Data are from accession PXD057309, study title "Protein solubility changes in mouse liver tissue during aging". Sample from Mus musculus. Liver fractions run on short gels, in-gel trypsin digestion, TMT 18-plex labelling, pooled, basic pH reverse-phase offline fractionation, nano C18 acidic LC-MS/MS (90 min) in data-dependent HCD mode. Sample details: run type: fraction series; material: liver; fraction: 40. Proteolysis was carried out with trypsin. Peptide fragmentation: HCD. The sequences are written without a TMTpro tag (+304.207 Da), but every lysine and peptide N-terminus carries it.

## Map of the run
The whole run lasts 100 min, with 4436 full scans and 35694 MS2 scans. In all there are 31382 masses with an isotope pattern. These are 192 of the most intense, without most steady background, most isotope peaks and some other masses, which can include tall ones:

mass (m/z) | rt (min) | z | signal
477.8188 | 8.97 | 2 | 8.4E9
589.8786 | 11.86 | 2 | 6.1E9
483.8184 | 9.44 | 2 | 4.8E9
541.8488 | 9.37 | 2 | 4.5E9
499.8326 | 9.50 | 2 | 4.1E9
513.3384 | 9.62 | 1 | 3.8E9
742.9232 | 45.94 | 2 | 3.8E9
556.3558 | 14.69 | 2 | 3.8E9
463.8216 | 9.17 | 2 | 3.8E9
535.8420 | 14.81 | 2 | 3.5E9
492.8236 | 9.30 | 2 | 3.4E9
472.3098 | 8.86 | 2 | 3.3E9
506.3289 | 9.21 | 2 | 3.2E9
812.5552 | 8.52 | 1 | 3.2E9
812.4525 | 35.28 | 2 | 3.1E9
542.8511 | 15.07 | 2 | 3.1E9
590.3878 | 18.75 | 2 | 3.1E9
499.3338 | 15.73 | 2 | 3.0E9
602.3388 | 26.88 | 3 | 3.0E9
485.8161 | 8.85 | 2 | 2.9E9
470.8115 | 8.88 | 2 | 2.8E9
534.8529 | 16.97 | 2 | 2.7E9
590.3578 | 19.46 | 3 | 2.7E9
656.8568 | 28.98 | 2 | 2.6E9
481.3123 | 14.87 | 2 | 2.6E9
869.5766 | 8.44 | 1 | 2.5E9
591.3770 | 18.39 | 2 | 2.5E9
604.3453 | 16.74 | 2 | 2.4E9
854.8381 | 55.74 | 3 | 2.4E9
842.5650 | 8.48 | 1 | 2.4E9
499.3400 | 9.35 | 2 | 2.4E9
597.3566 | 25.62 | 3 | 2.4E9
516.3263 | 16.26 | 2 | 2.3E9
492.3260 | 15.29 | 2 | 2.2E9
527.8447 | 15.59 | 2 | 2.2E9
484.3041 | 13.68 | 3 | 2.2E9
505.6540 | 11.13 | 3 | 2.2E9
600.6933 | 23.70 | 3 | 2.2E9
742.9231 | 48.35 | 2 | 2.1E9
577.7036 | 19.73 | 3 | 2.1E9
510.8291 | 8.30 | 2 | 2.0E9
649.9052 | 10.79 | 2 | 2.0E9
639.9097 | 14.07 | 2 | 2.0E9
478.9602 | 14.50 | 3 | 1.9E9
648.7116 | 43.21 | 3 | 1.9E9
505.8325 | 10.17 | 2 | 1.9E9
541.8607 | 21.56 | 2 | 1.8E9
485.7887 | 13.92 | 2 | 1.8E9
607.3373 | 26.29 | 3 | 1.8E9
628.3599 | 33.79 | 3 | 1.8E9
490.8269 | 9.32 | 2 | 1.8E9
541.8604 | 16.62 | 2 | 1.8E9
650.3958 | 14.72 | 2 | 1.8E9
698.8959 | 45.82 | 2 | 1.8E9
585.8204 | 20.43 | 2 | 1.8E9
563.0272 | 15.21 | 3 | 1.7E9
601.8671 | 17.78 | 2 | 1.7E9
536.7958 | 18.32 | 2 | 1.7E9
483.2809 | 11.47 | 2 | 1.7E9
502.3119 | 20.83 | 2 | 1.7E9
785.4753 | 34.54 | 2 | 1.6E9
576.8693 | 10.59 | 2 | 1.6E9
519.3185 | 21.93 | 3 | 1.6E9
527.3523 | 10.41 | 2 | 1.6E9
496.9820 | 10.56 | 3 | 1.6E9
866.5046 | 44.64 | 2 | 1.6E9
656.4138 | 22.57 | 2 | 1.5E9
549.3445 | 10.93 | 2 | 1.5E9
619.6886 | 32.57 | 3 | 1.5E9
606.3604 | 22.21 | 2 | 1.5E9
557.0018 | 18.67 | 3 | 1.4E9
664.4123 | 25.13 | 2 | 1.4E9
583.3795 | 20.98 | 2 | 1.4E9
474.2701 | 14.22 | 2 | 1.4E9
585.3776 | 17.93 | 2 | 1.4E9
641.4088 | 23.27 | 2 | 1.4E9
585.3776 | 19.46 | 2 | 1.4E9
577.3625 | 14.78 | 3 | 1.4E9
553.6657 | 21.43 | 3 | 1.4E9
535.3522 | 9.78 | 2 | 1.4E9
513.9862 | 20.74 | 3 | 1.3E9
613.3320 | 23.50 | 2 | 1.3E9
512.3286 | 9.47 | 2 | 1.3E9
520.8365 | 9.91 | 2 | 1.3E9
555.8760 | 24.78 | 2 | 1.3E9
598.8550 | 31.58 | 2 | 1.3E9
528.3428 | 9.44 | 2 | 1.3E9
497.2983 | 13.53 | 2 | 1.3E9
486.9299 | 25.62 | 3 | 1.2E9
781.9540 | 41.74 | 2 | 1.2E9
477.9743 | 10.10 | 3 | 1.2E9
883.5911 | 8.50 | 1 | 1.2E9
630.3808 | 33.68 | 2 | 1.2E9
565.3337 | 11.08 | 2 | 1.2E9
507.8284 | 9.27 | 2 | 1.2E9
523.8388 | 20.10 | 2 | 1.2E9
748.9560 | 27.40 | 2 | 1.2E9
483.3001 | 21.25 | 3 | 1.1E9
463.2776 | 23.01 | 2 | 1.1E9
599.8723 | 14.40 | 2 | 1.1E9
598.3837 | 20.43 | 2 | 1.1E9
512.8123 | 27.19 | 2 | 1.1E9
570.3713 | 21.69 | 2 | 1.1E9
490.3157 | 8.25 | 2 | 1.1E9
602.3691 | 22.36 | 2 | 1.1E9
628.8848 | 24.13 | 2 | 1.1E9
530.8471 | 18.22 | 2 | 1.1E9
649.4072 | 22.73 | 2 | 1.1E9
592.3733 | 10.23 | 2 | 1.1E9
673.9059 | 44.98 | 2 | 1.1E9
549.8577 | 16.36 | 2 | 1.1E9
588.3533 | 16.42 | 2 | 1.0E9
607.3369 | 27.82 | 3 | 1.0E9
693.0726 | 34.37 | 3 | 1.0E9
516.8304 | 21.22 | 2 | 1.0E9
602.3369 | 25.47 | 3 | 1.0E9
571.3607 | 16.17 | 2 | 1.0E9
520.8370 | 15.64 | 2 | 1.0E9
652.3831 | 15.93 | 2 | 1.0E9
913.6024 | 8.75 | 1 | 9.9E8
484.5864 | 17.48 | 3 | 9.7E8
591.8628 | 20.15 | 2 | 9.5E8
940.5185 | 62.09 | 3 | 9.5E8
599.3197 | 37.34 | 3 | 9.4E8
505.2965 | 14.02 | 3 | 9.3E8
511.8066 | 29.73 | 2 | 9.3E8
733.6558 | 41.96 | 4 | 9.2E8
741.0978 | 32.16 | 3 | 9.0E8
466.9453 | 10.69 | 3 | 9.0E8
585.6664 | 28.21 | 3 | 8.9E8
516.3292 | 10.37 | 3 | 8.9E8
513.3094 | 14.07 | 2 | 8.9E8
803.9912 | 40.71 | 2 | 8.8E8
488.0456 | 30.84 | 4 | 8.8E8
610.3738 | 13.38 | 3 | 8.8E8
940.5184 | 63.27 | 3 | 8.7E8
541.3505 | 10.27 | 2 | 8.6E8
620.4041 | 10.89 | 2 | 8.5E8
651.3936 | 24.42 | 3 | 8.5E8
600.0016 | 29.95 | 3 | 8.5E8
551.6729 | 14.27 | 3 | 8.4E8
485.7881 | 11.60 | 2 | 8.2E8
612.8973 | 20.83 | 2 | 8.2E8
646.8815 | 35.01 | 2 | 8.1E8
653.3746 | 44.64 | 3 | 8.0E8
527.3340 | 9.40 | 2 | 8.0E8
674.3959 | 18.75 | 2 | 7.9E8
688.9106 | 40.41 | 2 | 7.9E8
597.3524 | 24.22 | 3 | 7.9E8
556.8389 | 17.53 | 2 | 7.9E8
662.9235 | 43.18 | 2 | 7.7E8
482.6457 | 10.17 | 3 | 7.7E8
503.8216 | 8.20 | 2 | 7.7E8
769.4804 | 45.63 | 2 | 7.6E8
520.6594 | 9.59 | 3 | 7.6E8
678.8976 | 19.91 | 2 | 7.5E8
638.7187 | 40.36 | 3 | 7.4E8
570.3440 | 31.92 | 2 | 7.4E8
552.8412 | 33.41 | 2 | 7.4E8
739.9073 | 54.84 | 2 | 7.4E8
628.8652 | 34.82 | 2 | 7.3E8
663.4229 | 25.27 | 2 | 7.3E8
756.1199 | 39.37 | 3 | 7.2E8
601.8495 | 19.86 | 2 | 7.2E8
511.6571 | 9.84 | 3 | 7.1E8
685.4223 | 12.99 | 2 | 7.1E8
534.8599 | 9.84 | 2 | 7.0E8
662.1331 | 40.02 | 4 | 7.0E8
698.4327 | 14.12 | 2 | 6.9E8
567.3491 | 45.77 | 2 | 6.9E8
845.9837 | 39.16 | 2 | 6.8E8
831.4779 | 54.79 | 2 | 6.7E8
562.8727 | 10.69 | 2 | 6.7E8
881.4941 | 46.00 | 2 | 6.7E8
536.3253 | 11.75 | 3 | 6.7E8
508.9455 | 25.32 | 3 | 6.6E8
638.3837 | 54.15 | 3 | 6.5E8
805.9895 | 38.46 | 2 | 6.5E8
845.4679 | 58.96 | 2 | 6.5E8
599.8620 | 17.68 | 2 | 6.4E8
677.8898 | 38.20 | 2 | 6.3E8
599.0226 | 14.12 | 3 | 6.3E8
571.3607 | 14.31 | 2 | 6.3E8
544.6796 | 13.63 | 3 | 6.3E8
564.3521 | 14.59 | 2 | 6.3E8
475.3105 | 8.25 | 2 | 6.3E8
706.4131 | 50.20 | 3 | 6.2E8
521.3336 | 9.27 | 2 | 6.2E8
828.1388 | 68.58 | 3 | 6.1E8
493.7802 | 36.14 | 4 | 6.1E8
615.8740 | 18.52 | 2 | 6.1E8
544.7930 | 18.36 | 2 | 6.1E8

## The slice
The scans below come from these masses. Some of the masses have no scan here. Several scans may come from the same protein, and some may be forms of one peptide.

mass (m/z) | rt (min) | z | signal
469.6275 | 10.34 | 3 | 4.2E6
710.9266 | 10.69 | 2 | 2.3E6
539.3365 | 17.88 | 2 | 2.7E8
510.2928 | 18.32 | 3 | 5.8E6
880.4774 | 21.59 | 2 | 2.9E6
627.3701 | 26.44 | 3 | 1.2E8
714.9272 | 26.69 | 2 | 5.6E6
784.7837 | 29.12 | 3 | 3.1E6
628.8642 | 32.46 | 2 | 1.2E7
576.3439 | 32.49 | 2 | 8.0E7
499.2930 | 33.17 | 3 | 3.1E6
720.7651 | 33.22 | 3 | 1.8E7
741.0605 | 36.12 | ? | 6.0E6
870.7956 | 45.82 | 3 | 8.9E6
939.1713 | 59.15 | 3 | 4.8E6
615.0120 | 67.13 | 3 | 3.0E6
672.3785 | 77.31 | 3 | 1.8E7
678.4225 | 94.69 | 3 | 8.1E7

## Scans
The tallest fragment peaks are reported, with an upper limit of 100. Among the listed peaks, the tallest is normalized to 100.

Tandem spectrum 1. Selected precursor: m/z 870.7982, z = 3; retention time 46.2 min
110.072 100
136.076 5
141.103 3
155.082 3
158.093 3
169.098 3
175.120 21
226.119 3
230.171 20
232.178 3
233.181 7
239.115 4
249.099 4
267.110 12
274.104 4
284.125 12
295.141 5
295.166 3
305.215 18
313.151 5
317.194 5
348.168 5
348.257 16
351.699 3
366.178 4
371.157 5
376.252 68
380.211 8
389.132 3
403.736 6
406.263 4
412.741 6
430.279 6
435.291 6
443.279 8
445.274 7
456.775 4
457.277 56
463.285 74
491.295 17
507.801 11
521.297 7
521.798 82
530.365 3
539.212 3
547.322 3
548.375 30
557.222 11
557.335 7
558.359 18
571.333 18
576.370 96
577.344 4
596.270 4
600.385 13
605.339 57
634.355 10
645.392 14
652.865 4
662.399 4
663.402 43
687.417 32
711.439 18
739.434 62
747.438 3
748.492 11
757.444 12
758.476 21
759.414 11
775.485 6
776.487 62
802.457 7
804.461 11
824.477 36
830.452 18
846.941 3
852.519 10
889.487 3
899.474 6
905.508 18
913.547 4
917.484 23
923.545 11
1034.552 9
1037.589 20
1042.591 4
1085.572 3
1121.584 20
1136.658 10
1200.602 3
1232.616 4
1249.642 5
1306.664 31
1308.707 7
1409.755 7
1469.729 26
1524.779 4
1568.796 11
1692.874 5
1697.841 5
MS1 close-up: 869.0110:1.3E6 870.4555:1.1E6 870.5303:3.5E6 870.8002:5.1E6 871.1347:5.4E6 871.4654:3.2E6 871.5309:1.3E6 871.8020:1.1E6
Top hit: TGLSIHEVYGQSETGISSATLR [99%]
Source protein: Acyl-coenzyme A synthetase ACSM1, mitochondrial (Acsm1, Q91VA0)
Explained peaks:
  175.12 y1
  547.32 y5
  634.36 y6
  747.44 y7
  804.46 y8
  905.51 y9
  1034.55 y10
  1121.58 y11
  1249.64 y12
  1306.66 y13
  1469.73 y14
  1568.80 y15
  1697.84 y16
  406.26 b1
  463.29 b2
  576.37 b3
  663.40 b4
  776.49 b5
  913.55 b6
  457.28 b6²⁺
  1042.59 b7
  521.80 b7²⁺
  571.33 b8²⁺
  652.87 b9²⁺
  158.09 y1-NH3
  1232.62 y12-NH3
  445.27 b2-H2O
  558.36 b3-H2O
  645.39 b4-H2O
  758.48 b5-H2O
  435.29 a2
  548.38 a3
  748.49 a5
  239.12 internal HE-CO
  249.10 internal HE-H2O
  267.11 internal HE
  348.17 internal HEV-H2O
  366.18 internal HEV
  110.07 Imm-H
  136.08 Imm-Y
  305.22 tag ion

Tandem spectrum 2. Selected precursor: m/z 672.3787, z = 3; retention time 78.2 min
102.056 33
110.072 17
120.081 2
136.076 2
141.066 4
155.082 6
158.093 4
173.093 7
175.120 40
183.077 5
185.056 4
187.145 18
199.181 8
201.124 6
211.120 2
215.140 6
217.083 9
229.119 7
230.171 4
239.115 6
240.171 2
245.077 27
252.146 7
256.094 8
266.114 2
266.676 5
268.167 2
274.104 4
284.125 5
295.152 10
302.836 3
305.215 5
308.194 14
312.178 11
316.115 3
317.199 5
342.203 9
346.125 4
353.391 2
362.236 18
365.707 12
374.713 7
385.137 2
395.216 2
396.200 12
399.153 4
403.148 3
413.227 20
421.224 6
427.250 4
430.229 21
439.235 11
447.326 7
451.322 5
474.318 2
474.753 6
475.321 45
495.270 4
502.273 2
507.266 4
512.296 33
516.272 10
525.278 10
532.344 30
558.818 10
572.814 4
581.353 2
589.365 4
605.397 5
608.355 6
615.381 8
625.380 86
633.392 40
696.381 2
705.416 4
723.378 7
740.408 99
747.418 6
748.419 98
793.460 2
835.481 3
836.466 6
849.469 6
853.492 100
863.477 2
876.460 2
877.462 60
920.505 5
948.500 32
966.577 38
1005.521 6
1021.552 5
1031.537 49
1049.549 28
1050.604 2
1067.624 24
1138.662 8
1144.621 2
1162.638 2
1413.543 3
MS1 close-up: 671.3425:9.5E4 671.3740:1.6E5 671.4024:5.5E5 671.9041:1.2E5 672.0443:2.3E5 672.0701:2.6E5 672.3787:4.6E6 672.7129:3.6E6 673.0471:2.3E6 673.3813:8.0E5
Top hit: GIGTDEATIIDIVTHR [99%]
Source protein: Annexin A6 (Anxa6, P14824)
Explained peaks:
  175.12 y1
  312.18 y2
  413.23 y3
  512.30 y4
  625.38 y5
  740.41 y6
  853.49 y7
  427.25 y7²⁺
  966.58 y8
  1067.62 y9
  1138.66 y10
  362.24 b1
  475.32 b2
  532.34 b3
  633.39 b4
  748.42 b5
  877.46 b6
  948.50 b7
  1049.55 b8
  1162.64 b9
  158.09 y1-NH3
  295.15 y2-NH3
  395.22 y3-H2O
  396.20 y3-NH3
  495.27 y4-NH3
  608.36 y5-NH3
  723.38 y6-NH3
  835.48 y7-H2O
  836.47 y7-NH3
  1050.60 y9-NH3
  615.38 b4-H2O
  1031.54 b8-H2O
  1144.62 b9-H2O
  447.33 a2
  605.40 a4
  849.47 a6
  920.51 a7
  1021.55 a8
  155.08 internal AT-H2O
  173.09 internal AT
  187.15 internal TI-CO
  201.12 internal VT
  211.12 internal TH-CO
  215.14 internal TI
  217.08 internal TD
  229.12 internal ID
  239.12 internal TH
  245.08 internal DE
  256.09 internal GTD-H2O
  274.10 internal GTD
  316.12 internal DEA
  342.20 internal IID
  346.13 internal TDE
  403.15 internal GTDE
  102.06 Imm-E
  110.07 Imm-H
  305.22 tag ion

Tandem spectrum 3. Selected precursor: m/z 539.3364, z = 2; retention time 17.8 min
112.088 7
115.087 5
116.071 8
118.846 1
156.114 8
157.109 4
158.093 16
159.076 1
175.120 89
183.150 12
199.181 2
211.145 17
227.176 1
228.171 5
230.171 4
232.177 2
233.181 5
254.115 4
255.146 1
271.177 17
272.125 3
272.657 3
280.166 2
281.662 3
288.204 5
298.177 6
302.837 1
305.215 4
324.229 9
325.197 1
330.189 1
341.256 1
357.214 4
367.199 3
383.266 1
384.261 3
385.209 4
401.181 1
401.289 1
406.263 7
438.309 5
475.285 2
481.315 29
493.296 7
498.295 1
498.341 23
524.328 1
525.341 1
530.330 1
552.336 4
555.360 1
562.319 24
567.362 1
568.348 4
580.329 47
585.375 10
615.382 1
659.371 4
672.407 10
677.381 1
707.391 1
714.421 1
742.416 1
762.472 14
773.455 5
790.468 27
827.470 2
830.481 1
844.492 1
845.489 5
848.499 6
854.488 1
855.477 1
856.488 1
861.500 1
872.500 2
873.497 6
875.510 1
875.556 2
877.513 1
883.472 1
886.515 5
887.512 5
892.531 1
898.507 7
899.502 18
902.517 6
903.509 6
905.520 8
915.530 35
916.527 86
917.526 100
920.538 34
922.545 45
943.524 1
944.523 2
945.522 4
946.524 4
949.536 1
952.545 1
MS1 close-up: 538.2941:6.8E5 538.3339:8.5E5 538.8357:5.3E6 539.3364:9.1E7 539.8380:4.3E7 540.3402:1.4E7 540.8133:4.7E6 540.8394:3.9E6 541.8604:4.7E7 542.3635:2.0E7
Top hit: TSSPLLR [99%]
Source protein: NADH:ubiquinone oxidoreductase core subunit V3 (Ndufv3, Q3U422)
Explained peaks:
  175.12 y1
  288.20 y2
  401.29 y3
  498.34 y4
  585.38 y5
  672.41 y6
  406.26 b1
  493.30 b2
  580.33 b3
  677.38 b4
  790.47 b5
  157.11 y1-H2O
  158.09 y1-NH3
  271.18 y2-NH3
  384.26 y3-NH3
  481.32 y4-NH3
  567.36 y5-H2O
  568.35 y5-NH3
  475.29 b2-H2O
  562.32 b3-H2O
  659.37 b4-H2O
  552.34 a3
  762.47 a5
  530.33 precursor-H2O²⁺
  254.12 internal SSP-H2O
  272.13 internal SSP
  280.17 internal SPL-H2O
  298.18 internal SPL
  324.23 internal PLL
  385.21 internal SSPL
  112.09 Imm-R-NH3
  305.22 tag ion

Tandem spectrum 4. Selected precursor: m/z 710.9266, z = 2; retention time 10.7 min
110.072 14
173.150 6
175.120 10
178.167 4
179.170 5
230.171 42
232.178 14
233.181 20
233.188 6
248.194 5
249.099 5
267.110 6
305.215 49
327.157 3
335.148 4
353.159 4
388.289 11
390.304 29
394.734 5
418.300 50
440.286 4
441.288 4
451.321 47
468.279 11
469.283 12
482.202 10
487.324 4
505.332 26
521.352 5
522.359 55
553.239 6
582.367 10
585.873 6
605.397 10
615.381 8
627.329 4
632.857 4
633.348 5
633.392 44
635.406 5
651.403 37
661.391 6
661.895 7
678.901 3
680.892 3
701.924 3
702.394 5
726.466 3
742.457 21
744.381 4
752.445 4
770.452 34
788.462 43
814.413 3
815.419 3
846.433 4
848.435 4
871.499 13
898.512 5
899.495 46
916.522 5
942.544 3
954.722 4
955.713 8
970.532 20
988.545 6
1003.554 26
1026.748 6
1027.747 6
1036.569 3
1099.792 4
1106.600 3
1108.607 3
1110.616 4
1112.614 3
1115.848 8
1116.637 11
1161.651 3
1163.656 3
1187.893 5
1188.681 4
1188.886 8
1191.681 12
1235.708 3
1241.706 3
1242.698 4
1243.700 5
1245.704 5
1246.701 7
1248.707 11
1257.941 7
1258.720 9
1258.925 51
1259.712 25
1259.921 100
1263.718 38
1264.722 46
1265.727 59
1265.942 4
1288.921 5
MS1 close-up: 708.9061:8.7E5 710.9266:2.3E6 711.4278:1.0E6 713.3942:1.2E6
Top hit: ISQHEAK [99%]
Source protein: Kinesin-1 heavy chain (Kif5b, Q61768) (or a close relative)
Explained peaks:
  451.32 y1
  522.36 y2
  651.40 y3
  788.46 y4
  394.73 y4²⁺
  916.52 y5
  1003.55 y6
  418.30 b1
  505.33 b2
  633.39 b3
  770.45 b4
  899.50 b5
  970.53 b6
  898.51 y5-H2O
  487.32 b2-H2O
  615.38 b3-H2O
  752.45 b4-H2O
  390.30 a1
  605.40 a3
  742.46 a4
  871.50 a5
  942.54 a6
  701.92 precursor-H2O²⁺
  335.15 internal SQH-H2O
  353.16 internal SQH
  482.20 internal SQHE
  110.07 Imm-H
  305.22 tag ion

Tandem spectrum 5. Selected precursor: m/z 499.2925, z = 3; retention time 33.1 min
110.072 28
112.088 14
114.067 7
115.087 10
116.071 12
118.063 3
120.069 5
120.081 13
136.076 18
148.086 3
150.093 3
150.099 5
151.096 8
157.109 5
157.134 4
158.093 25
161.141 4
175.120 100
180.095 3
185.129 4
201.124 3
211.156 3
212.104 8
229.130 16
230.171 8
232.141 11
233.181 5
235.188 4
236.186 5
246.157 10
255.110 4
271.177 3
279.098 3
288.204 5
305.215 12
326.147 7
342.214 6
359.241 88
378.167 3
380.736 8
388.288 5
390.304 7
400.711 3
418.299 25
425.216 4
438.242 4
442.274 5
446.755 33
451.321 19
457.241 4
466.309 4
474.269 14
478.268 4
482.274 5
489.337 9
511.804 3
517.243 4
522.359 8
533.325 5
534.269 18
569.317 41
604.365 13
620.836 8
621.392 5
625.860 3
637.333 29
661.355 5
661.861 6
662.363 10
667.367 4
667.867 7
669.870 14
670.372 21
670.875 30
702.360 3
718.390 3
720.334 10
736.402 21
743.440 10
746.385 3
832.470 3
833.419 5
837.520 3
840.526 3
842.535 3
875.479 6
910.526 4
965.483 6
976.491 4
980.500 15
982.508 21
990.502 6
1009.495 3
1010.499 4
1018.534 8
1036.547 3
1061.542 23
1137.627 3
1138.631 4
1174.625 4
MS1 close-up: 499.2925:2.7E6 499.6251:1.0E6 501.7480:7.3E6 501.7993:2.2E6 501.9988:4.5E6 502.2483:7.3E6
Top hit: IADRVYDIAR [99%]
Source protein: Arginine-hydroxylase NDUFAF5, mitochondrial (Ndufaf5, A2APY7)
Explained peaks:
  175.12 y1
  246.16 y2
  359.24 y3
  474.27 y4
  637.33 y5
  736.40 y6
  446.76 y7²⁺
  418.30 b1
  489.34 b2
  604.37 b3
  380.74 b4²⁺
  511.80 b6²⁺
  1137.63 b7
  569.32 b7²⁺
  625.86 b8²⁺
  157.11 y1-H2O
  158.09 y1-NH3
  229.13 y2-NH3
  342.21 y3-NH3
  457.24 y4-NH3
  718.39 y6-H2O
  875.48 y7-NH3
  438.24 y7-NH3²⁺
  990.50 y8-NH3
  1061.54 y9-NH3
  743.44 b4-NH3
  390.30 a1
  157.13 internal IA-CO
  185.13 internal IA
  279.10 internal YD
  378.17 internal VYD
  534.27 internal DRVY
  112.09 Imm-R-NH3
  136.08 Imm-Y
  305.22 tag ion
  1138.63 b7+i

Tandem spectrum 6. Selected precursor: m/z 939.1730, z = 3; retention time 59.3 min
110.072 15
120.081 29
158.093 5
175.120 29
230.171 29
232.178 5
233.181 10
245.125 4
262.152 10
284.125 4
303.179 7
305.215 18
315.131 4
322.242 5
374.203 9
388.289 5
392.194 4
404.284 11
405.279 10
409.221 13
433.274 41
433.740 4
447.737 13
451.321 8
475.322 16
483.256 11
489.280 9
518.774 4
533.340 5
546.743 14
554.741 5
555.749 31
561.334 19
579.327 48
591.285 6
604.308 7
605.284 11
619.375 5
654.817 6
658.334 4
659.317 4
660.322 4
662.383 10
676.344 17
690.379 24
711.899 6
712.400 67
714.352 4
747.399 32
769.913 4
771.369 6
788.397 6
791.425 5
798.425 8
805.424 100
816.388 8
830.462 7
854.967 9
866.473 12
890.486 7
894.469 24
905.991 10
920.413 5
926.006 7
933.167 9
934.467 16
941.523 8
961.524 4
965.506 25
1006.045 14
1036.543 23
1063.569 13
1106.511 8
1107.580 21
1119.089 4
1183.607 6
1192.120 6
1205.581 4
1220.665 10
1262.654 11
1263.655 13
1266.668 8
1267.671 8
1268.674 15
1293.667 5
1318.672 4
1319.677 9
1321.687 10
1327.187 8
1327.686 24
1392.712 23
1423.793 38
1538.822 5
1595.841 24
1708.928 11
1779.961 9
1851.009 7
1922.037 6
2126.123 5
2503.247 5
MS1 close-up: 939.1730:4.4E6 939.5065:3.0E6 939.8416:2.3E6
Top hit: QQEGFAAALGDGKEPEGIFSR [99%]
Source protein: Large ribosomal subunit protein bL20m (Mrpl20, Q9CQL4)
Explained peaks:
  175.12 y1
  262.15 y2
  409.22 y3
  579.33 y5
  805.42 y7
  934.47 y8
  1423.79 y10
  712.40 y10²⁺
  1538.82 y11
  769.91 y11²⁺
  1595.84 y12
  798.43 y12²⁺
  1708.93 y13
  854.97 y13²⁺
  1779.96 y14
  890.49 y14²⁺
  1851.01 y15
  926.01 y15²⁺
  1922.04 y16
  961.52 y16²⁺
  2126.12 y18
  1063.57 y18²⁺
  1192.12 y20²⁺
  433.27 b1
  561.33 b2
  690.38 b3
  747.40 b4
  894.47 b5
  965.51 b6
  1036.54 b7
  1107.58 b8
  1220.67 b9
  1392.71 b11
  941.52 b13²⁺
  1006.05 b14²⁺
  1119.09 b16²⁺
  158.09 y1-NH3
  245.13 y2-NH3
  392.19 y3-NH3
  788.40 y7-NH3
  1183.61 y20-NH3²⁺
  1268.67 b19-H2O²⁺
  405.28 a1
  533.34 a2
  662.38 a3
  866.47 a5
  933.17 precursor-H2O³⁺
  284.13 internal PEG
  315.13 internal QEG
  619.38 internal GKE
  120.08 Imm-F
  305.22 tag ion

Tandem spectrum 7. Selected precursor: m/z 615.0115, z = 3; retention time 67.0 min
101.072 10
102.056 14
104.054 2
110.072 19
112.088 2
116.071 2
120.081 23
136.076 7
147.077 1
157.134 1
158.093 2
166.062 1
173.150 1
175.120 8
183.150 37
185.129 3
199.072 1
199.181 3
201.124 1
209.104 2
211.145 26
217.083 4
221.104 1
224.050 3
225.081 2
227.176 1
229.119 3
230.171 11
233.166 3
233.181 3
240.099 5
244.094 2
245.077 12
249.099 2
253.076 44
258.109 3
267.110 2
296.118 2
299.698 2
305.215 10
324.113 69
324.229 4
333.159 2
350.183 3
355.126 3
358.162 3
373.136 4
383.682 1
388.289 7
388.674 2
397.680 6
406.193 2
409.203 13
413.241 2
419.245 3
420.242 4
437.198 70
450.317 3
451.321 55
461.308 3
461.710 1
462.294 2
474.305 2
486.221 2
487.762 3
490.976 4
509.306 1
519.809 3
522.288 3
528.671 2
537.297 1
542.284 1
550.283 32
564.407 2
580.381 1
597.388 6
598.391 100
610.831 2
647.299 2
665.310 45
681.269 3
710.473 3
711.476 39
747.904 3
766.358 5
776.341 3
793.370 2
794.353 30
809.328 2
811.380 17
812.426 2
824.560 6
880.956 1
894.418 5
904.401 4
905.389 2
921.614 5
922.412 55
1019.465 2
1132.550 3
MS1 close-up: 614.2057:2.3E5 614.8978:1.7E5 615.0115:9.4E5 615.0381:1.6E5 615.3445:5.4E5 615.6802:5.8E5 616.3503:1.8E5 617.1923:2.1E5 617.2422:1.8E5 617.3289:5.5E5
Top hit: no reliable match

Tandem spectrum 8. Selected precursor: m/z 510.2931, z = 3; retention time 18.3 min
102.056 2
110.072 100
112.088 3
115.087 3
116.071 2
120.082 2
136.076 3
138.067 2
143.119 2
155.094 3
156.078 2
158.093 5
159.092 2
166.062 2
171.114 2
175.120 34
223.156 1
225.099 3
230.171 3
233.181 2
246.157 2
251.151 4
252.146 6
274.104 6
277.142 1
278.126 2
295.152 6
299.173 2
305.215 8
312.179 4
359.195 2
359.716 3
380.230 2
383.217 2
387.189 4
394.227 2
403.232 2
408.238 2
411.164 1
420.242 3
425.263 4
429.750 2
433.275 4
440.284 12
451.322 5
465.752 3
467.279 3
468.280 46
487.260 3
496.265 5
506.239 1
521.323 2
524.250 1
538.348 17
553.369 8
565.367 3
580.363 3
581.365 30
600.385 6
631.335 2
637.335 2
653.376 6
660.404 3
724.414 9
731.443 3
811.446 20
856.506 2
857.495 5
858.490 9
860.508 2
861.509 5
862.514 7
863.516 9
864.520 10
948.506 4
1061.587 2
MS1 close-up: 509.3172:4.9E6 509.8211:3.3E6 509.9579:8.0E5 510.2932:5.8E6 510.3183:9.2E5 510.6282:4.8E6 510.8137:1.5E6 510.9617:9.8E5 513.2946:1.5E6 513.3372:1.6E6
Top hit: YIHSADIIHR [99%]
Source protein: Mitogen-activated protein kinase 14 (Mapk14, P47811)
Explained peaks:
  175.12 y1
  312.18 y2
  425.26 y3
  538.35 y4
  653.38 y5
  724.41 y6
  811.45 y7
  948.51 y8
  1061.59 y9
  468.28 b1
  581.37 b2
  359.72 b3²⁺
  403.23 b4²⁺
  496.27 b6²⁺
  158.09 y1-NH3
  295.15 y2-NH3
  408.24 y3-NH3
  521.32 y4-NH3
  465.75 y8-H2O²⁺
  394.23 b4-H2O²⁺
  858.49 b5-H2O
  487.26 b6-H2O²⁺
  440.28 a1
  553.37 a2
  223.16 internal IH-CO
  225.10 internal HS
  251.15 internal IH
  274.10 internal SAD
  387.19 internal SADI
  411.16 internal HSAD
  110.07 Imm-H
  112.09 Imm-R-NH3
  136.08 Imm-Y
  305.22 tag ion

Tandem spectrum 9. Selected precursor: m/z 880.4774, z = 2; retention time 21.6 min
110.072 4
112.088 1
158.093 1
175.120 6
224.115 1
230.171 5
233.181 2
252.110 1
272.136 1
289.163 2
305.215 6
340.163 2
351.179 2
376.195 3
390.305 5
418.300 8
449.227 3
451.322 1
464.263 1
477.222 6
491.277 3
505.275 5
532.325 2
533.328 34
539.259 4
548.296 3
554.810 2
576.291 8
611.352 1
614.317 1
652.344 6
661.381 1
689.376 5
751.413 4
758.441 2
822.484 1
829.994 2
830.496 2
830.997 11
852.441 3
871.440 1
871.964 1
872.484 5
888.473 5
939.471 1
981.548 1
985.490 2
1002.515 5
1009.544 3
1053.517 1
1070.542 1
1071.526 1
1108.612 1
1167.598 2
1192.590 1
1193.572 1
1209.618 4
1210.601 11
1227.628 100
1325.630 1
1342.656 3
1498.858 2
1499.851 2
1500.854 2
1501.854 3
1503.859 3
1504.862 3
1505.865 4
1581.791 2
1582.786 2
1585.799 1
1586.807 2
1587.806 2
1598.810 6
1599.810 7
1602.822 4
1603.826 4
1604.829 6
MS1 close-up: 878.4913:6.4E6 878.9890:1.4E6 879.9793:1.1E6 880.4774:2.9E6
Top hit: LDPQNHVLYSNR [99%]
Source protein: Stress-induced-phosphoprotein 1 (Stip1, Q60864)
Explained peaks:
  175.12 y1
  289.16 y2
  376.20 y3
  539.26 y4
  652.34 y5
  751.41 y6
  888.47 y7
  1002.52 y8
  1227.63 y10
  614.32 y10²⁺
  1342.66 y11
  418.30 b1
  533.33 b2
  758.44 b4
  872.48 b5
  1009.54 b6
  505.28 b6²⁺
  1108.61 b7
  554.81 b7²⁺
  611.35 b8²⁺
  158.09 y1-NH3
  272.14 y2-NH3
  871.44 y7-NH3
  985.49 y8-NH3
  1209.62 y10-H2O
  1210.60 y10-NH3
  1325.63 y11-NH3
  390.31 a1
  981.55 a6
  871.96 precursor-NH3²⁺
  224.12 internal NH-CO
  252.11 internal NH
  340.16 internal PQN
  351.18 internal NHV
  464.26 internal NHVL
  477.22 internal PQNH
  576.29 internal PQNHV
  689.38 internal PQNHVL
  110.07 Imm-H
  112.09 Imm-R-NH3
  305.22 tag ion

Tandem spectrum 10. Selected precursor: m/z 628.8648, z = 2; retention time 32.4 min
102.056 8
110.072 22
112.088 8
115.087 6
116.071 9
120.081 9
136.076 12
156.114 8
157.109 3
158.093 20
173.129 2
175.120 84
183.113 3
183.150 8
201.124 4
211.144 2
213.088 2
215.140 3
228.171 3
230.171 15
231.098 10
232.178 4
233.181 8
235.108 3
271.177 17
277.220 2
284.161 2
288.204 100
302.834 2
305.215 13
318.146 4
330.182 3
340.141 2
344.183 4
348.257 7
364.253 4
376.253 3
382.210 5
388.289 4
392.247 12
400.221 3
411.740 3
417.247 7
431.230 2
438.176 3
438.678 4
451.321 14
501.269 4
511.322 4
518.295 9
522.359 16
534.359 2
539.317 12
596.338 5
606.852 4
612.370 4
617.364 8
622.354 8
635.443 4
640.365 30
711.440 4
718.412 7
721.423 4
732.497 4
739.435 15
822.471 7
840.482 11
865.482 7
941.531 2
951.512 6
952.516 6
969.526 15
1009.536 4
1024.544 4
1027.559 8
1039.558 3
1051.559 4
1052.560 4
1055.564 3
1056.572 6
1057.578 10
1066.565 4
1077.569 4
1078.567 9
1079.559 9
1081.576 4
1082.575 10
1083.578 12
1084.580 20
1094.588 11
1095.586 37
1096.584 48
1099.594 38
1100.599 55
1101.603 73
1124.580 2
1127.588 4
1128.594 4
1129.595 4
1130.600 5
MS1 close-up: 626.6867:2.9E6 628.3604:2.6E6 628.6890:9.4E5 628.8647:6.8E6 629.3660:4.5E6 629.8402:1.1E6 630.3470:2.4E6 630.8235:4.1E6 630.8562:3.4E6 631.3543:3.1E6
Top hit: SFTVTELR [99%]
Source protein: Endoribonuclease LACTB2 (Lactb2, Q99KR3)
Explained peaks:
  175.12 y1
  288.20 y2
  417.25 y3
  518.30 y4
  617.36 y5
  718.41 y6
  865.48 y7
  392.25 b1
  539.32 b2
  640.37 b3
  739.44 b4
  840.48 b5
  969.53 b6
  157.11 y1-H2O
  158.09 y1-NH3
  271.18 y2-NH3
  400.22 y3-NH3
  501.27 y4-NH3
  622.35 b3-H2O
  721.42 b4-H2O
  822.47 b5-H2O
  951.51 b6-H2O
  364.25 a1
  511.32 a2
  612.37 a3
  711.44 a4
  941.53 a6
  344.18 internal TEL
  102.06 Imm-E
  112.09 Imm-R-NH3
  120.08 Imm-F
  305.22 tag ion
  952.52 b6-H2O+i

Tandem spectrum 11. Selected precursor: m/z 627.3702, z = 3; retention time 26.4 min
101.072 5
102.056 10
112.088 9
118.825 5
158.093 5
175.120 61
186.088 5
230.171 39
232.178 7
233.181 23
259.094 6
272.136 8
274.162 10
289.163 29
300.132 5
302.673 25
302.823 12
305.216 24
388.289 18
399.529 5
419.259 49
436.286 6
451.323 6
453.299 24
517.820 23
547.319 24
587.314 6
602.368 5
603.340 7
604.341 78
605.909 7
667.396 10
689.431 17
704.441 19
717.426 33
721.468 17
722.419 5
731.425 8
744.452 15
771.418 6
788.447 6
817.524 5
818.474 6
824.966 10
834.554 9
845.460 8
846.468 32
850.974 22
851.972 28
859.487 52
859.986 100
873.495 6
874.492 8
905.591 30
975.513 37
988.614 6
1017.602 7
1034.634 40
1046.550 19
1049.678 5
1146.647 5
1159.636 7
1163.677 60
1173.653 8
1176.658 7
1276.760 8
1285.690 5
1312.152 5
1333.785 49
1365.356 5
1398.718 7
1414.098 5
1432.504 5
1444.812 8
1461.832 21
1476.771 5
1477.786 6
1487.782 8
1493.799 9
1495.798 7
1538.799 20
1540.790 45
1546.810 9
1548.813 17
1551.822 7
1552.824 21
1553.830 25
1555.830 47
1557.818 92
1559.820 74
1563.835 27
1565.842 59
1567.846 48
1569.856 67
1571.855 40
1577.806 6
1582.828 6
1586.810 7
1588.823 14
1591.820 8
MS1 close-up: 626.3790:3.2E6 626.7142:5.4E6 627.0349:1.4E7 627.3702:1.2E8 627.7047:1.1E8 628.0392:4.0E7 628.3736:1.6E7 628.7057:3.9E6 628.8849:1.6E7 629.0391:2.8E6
Top hit: NQGIEEALKNR [99%]
Source protein: Vinculin (Vcl, Q64727)
Explained peaks:
  175.12 y1
  289.16 y2
  721.47 y3
  834.55 y4
  905.59 y5
  453.30 y5²⁺
  1034.63 y6
  517.82 y6²⁺
  1163.68 y7
  1276.76 y8
  1333.79 y9
  667.40 y9²⁺
  1461.83 y10
  731.43 y10²⁺
  419.26 b1
  547.32 b2
  604.34 b3
  717.43 b4
  846.47 b5
  975.51 b6
  1046.55 b7
  1159.64 b8
  158.09 y1-NH3
  272.14 y2-NH3
  704.44 y3-NH3
  817.52 y4-NH3
  1017.60 y6-NH3
  1146.65 y7-NH3
  1444.81 y10-NH3
  722.42 y10-H2O²⁺
  587.31 b3-NH3
  689.43 a4
  818.47 a5
  101.07 Imm-Q
  102.06 Imm-E
  112.09 Imm-R-NH3
  305.22 tag ion

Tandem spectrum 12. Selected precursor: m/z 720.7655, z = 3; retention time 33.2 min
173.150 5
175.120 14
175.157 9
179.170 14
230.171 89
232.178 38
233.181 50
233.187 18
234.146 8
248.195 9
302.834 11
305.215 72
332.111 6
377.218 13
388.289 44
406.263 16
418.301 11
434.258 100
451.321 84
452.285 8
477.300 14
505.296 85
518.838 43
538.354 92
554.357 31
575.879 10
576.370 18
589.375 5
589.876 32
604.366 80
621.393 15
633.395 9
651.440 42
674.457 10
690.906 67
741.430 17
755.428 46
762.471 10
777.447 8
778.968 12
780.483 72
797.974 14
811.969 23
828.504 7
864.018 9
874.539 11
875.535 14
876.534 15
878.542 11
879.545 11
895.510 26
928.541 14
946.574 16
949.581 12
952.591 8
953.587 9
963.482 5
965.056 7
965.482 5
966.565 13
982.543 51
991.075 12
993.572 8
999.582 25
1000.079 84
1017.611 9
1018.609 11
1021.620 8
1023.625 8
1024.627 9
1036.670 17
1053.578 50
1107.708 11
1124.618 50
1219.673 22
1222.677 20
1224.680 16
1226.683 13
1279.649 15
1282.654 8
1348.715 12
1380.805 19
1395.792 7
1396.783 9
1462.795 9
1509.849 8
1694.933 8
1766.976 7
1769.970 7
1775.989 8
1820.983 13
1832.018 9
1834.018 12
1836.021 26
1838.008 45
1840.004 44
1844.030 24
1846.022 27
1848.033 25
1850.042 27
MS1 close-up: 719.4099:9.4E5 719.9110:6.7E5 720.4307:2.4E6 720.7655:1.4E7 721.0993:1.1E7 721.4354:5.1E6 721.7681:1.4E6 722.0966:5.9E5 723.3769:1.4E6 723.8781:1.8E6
Top hit: EAVKAASDELSK [99%]
Source protein: Vinculin (Vcl, Q64727)
Explained peaks:
  451.32 y1
  538.35 y2
  651.44 y3
  780.48 y4
  895.51 y5
  982.54 y6
  1053.58 y7
  1124.62 y8
  778.97 y9²⁺
  828.50 y10²⁺
  864.02 y11²⁺
  434.26 b1
  505.30 b2
  604.37 b3
  1036.67 b4
  518.84 b4²⁺
  1107.71 b5
  554.36 b5²⁺
  589.88 b6²⁺
  633.40 b7²⁺
  1380.81 b8
  690.91 b8²⁺
  1509.85 b9
  755.43 b9²⁺
  811.97 b10²⁺
  762.47 y4-H2O
  406.26 a1
  477.30 a2
  576.37 a3
  332.11 internal SDE
  674.46 internal AVKA
  305.22 tag ion

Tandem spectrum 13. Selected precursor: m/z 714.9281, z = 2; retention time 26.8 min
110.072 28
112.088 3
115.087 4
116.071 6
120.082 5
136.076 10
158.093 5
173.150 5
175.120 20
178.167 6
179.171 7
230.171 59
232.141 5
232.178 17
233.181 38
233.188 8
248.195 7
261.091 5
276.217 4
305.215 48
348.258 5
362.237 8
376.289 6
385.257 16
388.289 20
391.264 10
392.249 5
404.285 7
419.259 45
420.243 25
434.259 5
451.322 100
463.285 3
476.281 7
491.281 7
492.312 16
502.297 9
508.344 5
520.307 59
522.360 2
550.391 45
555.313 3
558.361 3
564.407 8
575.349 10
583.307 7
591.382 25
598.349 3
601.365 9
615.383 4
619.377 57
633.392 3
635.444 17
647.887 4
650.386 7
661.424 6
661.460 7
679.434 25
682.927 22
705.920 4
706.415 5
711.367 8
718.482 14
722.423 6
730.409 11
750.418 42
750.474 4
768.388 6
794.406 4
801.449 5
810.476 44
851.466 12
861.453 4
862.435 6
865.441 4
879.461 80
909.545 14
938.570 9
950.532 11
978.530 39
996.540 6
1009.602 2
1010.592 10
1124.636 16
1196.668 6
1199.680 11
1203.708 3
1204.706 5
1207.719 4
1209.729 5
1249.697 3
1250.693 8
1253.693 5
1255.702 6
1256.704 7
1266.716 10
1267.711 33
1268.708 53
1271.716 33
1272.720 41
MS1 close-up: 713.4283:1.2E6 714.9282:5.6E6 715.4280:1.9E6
Top hit: NTVMEVK [99%]
Source protein: pre-mRNA 3' end processing protein WDR33 (Wdr33, Q8K4P0)
Explained peaks:
  451.32 y1
  550.39 y2
  679.43 y3
  810.48 y4
  909.55 y5
  1010.59 y6
  419.26 b1
  520.31 b2
  619.38 b3
  750.42 b4
  879.46 b5
  978.53 b6
  661.42 y3-H2O
  502.30 b2-H2O
  601.37 b3-H2O
  861.45 b5-H2O
  862.44 b5-NH3
  391.26 a1
  492.31 a2
  591.38 a3
  722.42 a4
  851.47 a5
  950.53 a6
  705.92 precursor-H2O²⁺
  706.42 precursor-NH3²⁺
  261.09 internal ME
  305.22 tag ion

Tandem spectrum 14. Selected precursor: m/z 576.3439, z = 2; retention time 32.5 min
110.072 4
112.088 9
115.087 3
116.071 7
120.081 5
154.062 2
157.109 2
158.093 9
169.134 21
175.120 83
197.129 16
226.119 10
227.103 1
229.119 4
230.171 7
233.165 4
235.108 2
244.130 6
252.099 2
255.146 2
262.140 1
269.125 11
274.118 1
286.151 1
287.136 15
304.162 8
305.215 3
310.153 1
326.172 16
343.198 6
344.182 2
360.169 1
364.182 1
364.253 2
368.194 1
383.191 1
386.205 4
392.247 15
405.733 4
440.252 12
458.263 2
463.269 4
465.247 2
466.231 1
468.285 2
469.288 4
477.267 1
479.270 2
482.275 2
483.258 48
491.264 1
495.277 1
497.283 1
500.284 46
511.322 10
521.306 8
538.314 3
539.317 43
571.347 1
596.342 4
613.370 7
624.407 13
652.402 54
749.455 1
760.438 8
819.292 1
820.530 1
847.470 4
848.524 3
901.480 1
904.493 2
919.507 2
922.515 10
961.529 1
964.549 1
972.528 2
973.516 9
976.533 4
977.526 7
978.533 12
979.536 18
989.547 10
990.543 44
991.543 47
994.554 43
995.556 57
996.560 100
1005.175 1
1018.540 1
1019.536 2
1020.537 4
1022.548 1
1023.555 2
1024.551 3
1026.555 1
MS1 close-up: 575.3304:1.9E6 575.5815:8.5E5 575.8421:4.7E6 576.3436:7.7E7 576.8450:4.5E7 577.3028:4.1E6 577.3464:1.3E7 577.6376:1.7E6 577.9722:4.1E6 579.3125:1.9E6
Top hit: SFIPVER [99%]
Source protein: Acyl-coenzyme A thioesterase 1 (Acot1, O55137) (or a close relative)
Explained peaks:
  175.12 y1
  304.16 y2
  500.28 y4
  613.37 y5
  760.44 y6
  392.25 b1
  539.32 b2
  652.40 b3
  749.46 b4
  848.52 b5
  157.11 y1-H2O
  158.09 y1-NH3
  286.15 y2-H2O
  287.14 y2-NH3
  386.21 y3-NH3
  482.28 y4-H2O
  483.26 y4-NH3
  596.34 y5-NH3
  521.31 b2-H2O
  364.25 a1
  511.32 a2
  624.41 a3
  820.53 a5
  169.13 internal PV-CO
  197.13 internal PV
  229.12 internal VE
  326.17 internal PVE
  112.09 Imm-R-NH3
  120.08 Imm-F
  305.22 tag ion

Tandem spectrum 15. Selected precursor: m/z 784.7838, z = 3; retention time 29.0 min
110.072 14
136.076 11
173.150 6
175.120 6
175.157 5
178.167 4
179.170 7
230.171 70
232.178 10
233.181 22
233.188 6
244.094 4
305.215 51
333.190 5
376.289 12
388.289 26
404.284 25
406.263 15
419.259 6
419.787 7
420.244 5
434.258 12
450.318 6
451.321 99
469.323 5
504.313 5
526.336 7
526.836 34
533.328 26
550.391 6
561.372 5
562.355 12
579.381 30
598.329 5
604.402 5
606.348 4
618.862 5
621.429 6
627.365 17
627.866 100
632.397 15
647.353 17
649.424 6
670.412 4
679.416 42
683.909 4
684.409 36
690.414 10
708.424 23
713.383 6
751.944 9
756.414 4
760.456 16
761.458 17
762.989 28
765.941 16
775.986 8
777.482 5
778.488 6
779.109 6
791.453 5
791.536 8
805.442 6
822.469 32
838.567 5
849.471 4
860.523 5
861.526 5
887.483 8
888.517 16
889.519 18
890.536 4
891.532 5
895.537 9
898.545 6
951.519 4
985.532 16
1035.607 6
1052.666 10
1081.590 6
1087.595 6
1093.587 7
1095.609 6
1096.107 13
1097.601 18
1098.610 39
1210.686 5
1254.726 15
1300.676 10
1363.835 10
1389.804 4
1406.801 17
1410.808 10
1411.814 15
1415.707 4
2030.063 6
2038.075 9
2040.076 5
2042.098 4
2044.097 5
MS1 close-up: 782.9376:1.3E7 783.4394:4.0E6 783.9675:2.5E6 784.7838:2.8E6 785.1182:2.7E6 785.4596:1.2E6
Top hit: TKVDSDLYNEQK [99%]
Source protein: Interferon gamma inducible protein 47 (Ifi47, Q99M59)
Explained peaks:
  451.32 y1
  579.38 y2
  708.42 y3
  822.47 y4
  985.53 y5
  1098.61 y6
  1300.68 y8
  1415.71 y9
  406.26 b1
  838.57 b2
  419.79 b2²⁺
  469.32 b3²⁺
  1052.67 b4
  526.84 b4²⁺
  1254.73 b6
  627.87 b6²⁺
  684.41 b7²⁺
  765.94 b8²⁺
  887.48 b10²⁺
  951.52 b11²⁺
  561.37 y2-H2O
  562.36 y2-NH3
  690.41 y3-H2O
  805.44 y4-NH3
  1081.59 y6-NH3
  618.86 b6-H2O²⁺
  779.11 precursor-NH3³⁺
  244.09 internal NE
  136.08 Imm-Y
  305.22 tag ion
Likely co-fragmented peptide: VEVQQPMK/2 at m/z 783.97, with b2 533.33, b3 632.40, y3 679.42, b4 760.46, b5 888.52

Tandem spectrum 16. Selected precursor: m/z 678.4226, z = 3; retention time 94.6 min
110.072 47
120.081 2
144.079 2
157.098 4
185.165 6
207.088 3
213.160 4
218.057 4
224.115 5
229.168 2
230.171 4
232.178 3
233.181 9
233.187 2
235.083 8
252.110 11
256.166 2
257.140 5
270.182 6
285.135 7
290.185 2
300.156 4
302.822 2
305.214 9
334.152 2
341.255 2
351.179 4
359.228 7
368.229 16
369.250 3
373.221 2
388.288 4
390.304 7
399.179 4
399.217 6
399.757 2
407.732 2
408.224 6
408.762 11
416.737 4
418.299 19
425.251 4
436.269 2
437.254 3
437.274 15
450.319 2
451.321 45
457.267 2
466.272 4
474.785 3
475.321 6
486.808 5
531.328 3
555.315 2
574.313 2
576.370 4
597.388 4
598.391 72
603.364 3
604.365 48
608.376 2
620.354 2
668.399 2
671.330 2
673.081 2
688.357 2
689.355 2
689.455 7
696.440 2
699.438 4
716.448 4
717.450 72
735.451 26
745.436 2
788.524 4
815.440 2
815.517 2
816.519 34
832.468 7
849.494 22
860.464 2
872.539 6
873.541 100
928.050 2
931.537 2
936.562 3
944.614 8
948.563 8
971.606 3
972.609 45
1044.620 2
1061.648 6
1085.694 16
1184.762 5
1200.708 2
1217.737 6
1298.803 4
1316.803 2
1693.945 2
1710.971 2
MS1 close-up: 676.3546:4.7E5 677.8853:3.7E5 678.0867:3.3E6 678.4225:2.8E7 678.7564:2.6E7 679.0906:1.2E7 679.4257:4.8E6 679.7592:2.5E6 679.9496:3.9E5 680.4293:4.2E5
Top hit: IGELVGVLVNHFK [99%]
Source protein: Unconventional myosin-Id (Myo1d, Q5SYD0)
Explained peaks:
  451.32 y1
  598.39 y2
  735.45 y3
  368.23 y3²⁺
  849.49 y4
  425.25 y4²⁺
  948.56 y5
  474.79 y5²⁺
  1061.65 y6
  531.33 y6²⁺
  1217.74 y8
  1316.80 y9
  418.30 b1
  475.32 b2
  604.37 b3
  717.45 b4
  816.52 b5
  873.54 b6
  972.61 b7
  1085.69 b8
  1184.76 b9
  1298.80 b10
  832.47 y4-NH3
  416.74 y4-NH3²⁺
  931.54 y5-NH3
  466.27 y5-NH3²⁺
  1044.62 y6-NH3
  1200.71 y8-NH3
  699.44 b4-H2O
  390.30 a1
  576.37 a3
  689.46 a4
  788.52 a5
  944.61 a7
  157.10 internal VG
  185.17 internal LV-CO
  213.16 internal LV
  224.12 internal NH-CO
  252.11 internal NH
  256.17 internal VGV
  257.14 internal HF-CO
  270.18 internal LVG
  285.14 internal HF
  300.16 internal GEL
  351.18 internal VNH
  369.25 internal LVGV
  399.18 internal NHF
  110.07 Imm-H
  120.08 Imm-F
  305.21 tag ion

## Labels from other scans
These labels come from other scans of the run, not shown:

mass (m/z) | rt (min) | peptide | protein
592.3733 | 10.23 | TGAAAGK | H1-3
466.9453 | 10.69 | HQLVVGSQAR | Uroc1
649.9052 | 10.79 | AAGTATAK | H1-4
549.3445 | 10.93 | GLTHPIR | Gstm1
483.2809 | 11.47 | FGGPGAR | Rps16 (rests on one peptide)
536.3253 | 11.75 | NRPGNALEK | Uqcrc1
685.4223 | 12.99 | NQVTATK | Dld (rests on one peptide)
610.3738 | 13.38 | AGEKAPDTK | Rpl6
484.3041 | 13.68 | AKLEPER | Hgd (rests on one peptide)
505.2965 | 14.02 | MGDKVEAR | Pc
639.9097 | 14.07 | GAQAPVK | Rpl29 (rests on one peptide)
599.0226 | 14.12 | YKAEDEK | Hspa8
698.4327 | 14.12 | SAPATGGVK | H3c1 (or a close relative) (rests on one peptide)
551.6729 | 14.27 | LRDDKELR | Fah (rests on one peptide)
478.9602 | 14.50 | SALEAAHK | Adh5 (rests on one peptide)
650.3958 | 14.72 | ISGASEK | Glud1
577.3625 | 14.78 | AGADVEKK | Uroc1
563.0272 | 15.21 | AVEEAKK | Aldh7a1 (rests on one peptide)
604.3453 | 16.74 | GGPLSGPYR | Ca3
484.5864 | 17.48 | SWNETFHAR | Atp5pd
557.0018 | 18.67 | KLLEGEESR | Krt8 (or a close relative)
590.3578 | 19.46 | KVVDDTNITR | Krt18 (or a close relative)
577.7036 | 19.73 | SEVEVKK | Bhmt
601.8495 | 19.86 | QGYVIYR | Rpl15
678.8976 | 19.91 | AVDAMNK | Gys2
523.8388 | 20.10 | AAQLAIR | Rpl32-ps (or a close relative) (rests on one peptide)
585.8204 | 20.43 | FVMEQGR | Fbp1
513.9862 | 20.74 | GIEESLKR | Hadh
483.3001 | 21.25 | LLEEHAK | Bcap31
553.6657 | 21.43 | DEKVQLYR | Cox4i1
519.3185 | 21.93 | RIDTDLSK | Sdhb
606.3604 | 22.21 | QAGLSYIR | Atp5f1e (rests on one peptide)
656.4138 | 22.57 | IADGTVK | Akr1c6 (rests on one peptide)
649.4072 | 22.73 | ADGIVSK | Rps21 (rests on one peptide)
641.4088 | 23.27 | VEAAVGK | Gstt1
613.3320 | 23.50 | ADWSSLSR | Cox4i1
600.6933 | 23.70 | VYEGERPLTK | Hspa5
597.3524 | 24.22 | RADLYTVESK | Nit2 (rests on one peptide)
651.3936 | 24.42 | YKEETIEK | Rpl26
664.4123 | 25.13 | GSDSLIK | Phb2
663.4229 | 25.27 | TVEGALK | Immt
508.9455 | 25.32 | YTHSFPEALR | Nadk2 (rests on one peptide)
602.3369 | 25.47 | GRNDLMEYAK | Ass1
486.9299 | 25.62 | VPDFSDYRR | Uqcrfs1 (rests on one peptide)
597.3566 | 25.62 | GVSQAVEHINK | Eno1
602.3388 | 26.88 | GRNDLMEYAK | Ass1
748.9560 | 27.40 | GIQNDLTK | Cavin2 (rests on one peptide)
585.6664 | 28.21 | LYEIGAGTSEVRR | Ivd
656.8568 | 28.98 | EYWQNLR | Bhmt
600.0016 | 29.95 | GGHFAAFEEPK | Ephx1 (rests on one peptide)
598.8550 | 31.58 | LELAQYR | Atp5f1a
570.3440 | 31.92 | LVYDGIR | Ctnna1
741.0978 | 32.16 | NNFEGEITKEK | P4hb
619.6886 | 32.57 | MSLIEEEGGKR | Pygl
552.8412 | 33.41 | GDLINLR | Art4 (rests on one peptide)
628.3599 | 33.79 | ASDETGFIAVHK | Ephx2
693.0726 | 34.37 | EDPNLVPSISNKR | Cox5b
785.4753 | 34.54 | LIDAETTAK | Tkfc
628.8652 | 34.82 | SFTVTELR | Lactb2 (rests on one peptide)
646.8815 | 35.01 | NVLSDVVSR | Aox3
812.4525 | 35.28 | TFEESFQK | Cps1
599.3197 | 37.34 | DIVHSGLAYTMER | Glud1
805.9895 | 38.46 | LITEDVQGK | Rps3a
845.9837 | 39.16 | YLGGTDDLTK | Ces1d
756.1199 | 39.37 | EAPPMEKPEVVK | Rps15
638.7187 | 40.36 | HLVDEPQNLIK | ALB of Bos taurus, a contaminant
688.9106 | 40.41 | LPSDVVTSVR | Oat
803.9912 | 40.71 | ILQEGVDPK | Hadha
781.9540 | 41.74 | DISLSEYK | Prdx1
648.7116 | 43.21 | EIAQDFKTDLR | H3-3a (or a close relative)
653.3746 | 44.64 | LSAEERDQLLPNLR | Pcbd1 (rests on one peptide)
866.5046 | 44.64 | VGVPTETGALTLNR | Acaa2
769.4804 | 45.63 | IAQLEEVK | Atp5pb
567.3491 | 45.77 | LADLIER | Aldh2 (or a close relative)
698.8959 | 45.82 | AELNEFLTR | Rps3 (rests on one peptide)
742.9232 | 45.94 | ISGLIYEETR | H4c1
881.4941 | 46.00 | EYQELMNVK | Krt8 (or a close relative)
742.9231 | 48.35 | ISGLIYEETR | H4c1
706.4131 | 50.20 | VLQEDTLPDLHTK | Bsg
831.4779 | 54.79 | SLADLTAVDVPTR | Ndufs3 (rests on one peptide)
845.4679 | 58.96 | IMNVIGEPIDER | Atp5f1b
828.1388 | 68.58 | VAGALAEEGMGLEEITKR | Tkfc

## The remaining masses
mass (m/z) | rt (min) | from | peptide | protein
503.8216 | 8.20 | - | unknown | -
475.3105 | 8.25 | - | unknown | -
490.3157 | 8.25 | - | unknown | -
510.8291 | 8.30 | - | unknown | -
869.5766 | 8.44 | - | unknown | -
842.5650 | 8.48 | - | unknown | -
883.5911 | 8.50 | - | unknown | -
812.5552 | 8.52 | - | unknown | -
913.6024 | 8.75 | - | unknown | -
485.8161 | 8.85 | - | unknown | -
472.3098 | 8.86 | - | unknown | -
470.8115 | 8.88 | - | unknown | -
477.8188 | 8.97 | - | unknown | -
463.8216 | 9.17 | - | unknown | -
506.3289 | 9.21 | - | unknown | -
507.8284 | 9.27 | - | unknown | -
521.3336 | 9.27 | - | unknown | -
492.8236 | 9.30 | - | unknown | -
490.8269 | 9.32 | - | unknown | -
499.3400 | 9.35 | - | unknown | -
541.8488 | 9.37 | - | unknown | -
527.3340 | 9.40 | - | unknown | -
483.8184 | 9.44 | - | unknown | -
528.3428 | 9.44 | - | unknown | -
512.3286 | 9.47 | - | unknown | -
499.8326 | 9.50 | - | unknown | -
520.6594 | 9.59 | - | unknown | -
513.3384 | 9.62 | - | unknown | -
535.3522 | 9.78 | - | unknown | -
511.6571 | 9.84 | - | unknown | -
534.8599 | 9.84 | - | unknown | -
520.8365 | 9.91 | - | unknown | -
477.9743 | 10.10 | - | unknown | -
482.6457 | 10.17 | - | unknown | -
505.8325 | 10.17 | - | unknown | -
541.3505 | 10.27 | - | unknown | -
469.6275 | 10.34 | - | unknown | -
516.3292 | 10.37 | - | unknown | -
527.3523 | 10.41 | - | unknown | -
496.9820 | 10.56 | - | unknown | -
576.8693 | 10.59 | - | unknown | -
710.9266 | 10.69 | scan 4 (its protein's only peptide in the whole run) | ISQHEAK | Kif5b (or a close relative) (rests on one peptide)
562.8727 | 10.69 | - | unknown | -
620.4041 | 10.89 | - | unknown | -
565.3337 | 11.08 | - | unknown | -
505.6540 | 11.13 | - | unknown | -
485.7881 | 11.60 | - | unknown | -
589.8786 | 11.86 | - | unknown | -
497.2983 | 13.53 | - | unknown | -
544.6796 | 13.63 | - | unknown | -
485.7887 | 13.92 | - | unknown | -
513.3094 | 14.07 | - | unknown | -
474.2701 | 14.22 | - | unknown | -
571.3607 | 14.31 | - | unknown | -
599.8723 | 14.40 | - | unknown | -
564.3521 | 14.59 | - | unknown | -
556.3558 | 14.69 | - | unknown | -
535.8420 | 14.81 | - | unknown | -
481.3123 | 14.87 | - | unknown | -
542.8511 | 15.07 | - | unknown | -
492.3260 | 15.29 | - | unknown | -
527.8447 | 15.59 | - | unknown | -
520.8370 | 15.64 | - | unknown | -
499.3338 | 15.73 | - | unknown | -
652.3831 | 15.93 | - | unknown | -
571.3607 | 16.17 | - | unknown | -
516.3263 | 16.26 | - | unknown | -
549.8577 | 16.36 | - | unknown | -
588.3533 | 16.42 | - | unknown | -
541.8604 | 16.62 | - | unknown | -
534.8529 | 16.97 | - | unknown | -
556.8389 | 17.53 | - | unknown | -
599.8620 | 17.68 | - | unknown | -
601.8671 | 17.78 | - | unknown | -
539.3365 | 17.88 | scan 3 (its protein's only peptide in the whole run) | TSSPLLR | Ndufv3 (rests on one peptide)
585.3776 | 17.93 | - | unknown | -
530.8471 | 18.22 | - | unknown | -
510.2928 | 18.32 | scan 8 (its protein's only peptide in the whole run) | YIHSADIIHR | Mapk14 (rests on one peptide)
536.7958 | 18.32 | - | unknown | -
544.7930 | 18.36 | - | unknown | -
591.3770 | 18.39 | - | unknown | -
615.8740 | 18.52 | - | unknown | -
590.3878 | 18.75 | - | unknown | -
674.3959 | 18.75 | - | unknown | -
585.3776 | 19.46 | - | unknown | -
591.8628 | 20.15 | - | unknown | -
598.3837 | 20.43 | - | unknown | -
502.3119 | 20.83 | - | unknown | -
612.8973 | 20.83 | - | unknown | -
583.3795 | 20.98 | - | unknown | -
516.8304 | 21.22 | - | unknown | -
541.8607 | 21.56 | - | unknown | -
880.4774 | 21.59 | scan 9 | LDPQNHVLYSNR | Stip1
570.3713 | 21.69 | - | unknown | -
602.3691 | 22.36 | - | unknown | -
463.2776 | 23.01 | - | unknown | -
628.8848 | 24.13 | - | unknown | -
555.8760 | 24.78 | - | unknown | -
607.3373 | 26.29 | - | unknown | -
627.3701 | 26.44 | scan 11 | NQGIEEALKNR | Vcl
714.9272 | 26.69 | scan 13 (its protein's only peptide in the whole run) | NTVMEVK | Wdr33 (rests on one peptide)
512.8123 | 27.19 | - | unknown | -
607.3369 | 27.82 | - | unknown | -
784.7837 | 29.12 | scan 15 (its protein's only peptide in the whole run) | TKVDSDLYNEQK | Ifi47 (rests on one peptide)
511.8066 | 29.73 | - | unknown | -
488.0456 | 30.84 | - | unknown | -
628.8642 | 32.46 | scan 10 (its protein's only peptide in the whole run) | SFTVTELR | Lactb2 (rests on one peptide)
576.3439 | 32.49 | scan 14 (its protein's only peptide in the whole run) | SFIPVER | Acot1 (or a close relative) (rests on one peptide)
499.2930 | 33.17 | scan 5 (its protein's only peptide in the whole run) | IADRVYDIAR | Ndufaf5 (rests on one peptide)
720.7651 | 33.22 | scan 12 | EAVKAASDELSK | Vcl
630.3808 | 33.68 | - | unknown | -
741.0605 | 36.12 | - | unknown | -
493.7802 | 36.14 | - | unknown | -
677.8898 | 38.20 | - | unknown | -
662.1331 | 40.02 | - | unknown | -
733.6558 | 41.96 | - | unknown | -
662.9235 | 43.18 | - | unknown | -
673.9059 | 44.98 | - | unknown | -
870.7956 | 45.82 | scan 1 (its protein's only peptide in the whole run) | TGLSIHEVYGQSETGISSATLR | Acsm1 (rests on one peptide)
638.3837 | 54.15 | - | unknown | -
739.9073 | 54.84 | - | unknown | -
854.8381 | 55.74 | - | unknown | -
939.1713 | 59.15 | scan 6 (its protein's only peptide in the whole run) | QQEGFAAALGDGKEPEGIFSR | Mrpl20 (rests on one peptide)
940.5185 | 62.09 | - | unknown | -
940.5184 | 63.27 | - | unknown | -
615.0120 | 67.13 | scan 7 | unknown | -
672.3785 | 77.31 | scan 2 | GIGTDEATIIDIVTHR | Anxa6
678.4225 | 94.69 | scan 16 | IGELVGVLVNHFK | Myo1d

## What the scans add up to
- Scans 11 and 12: 2 peptides of Vinculin (Vcl, Q64727). These scans cover residues 220-230 and 781-792 of its 1066 residues.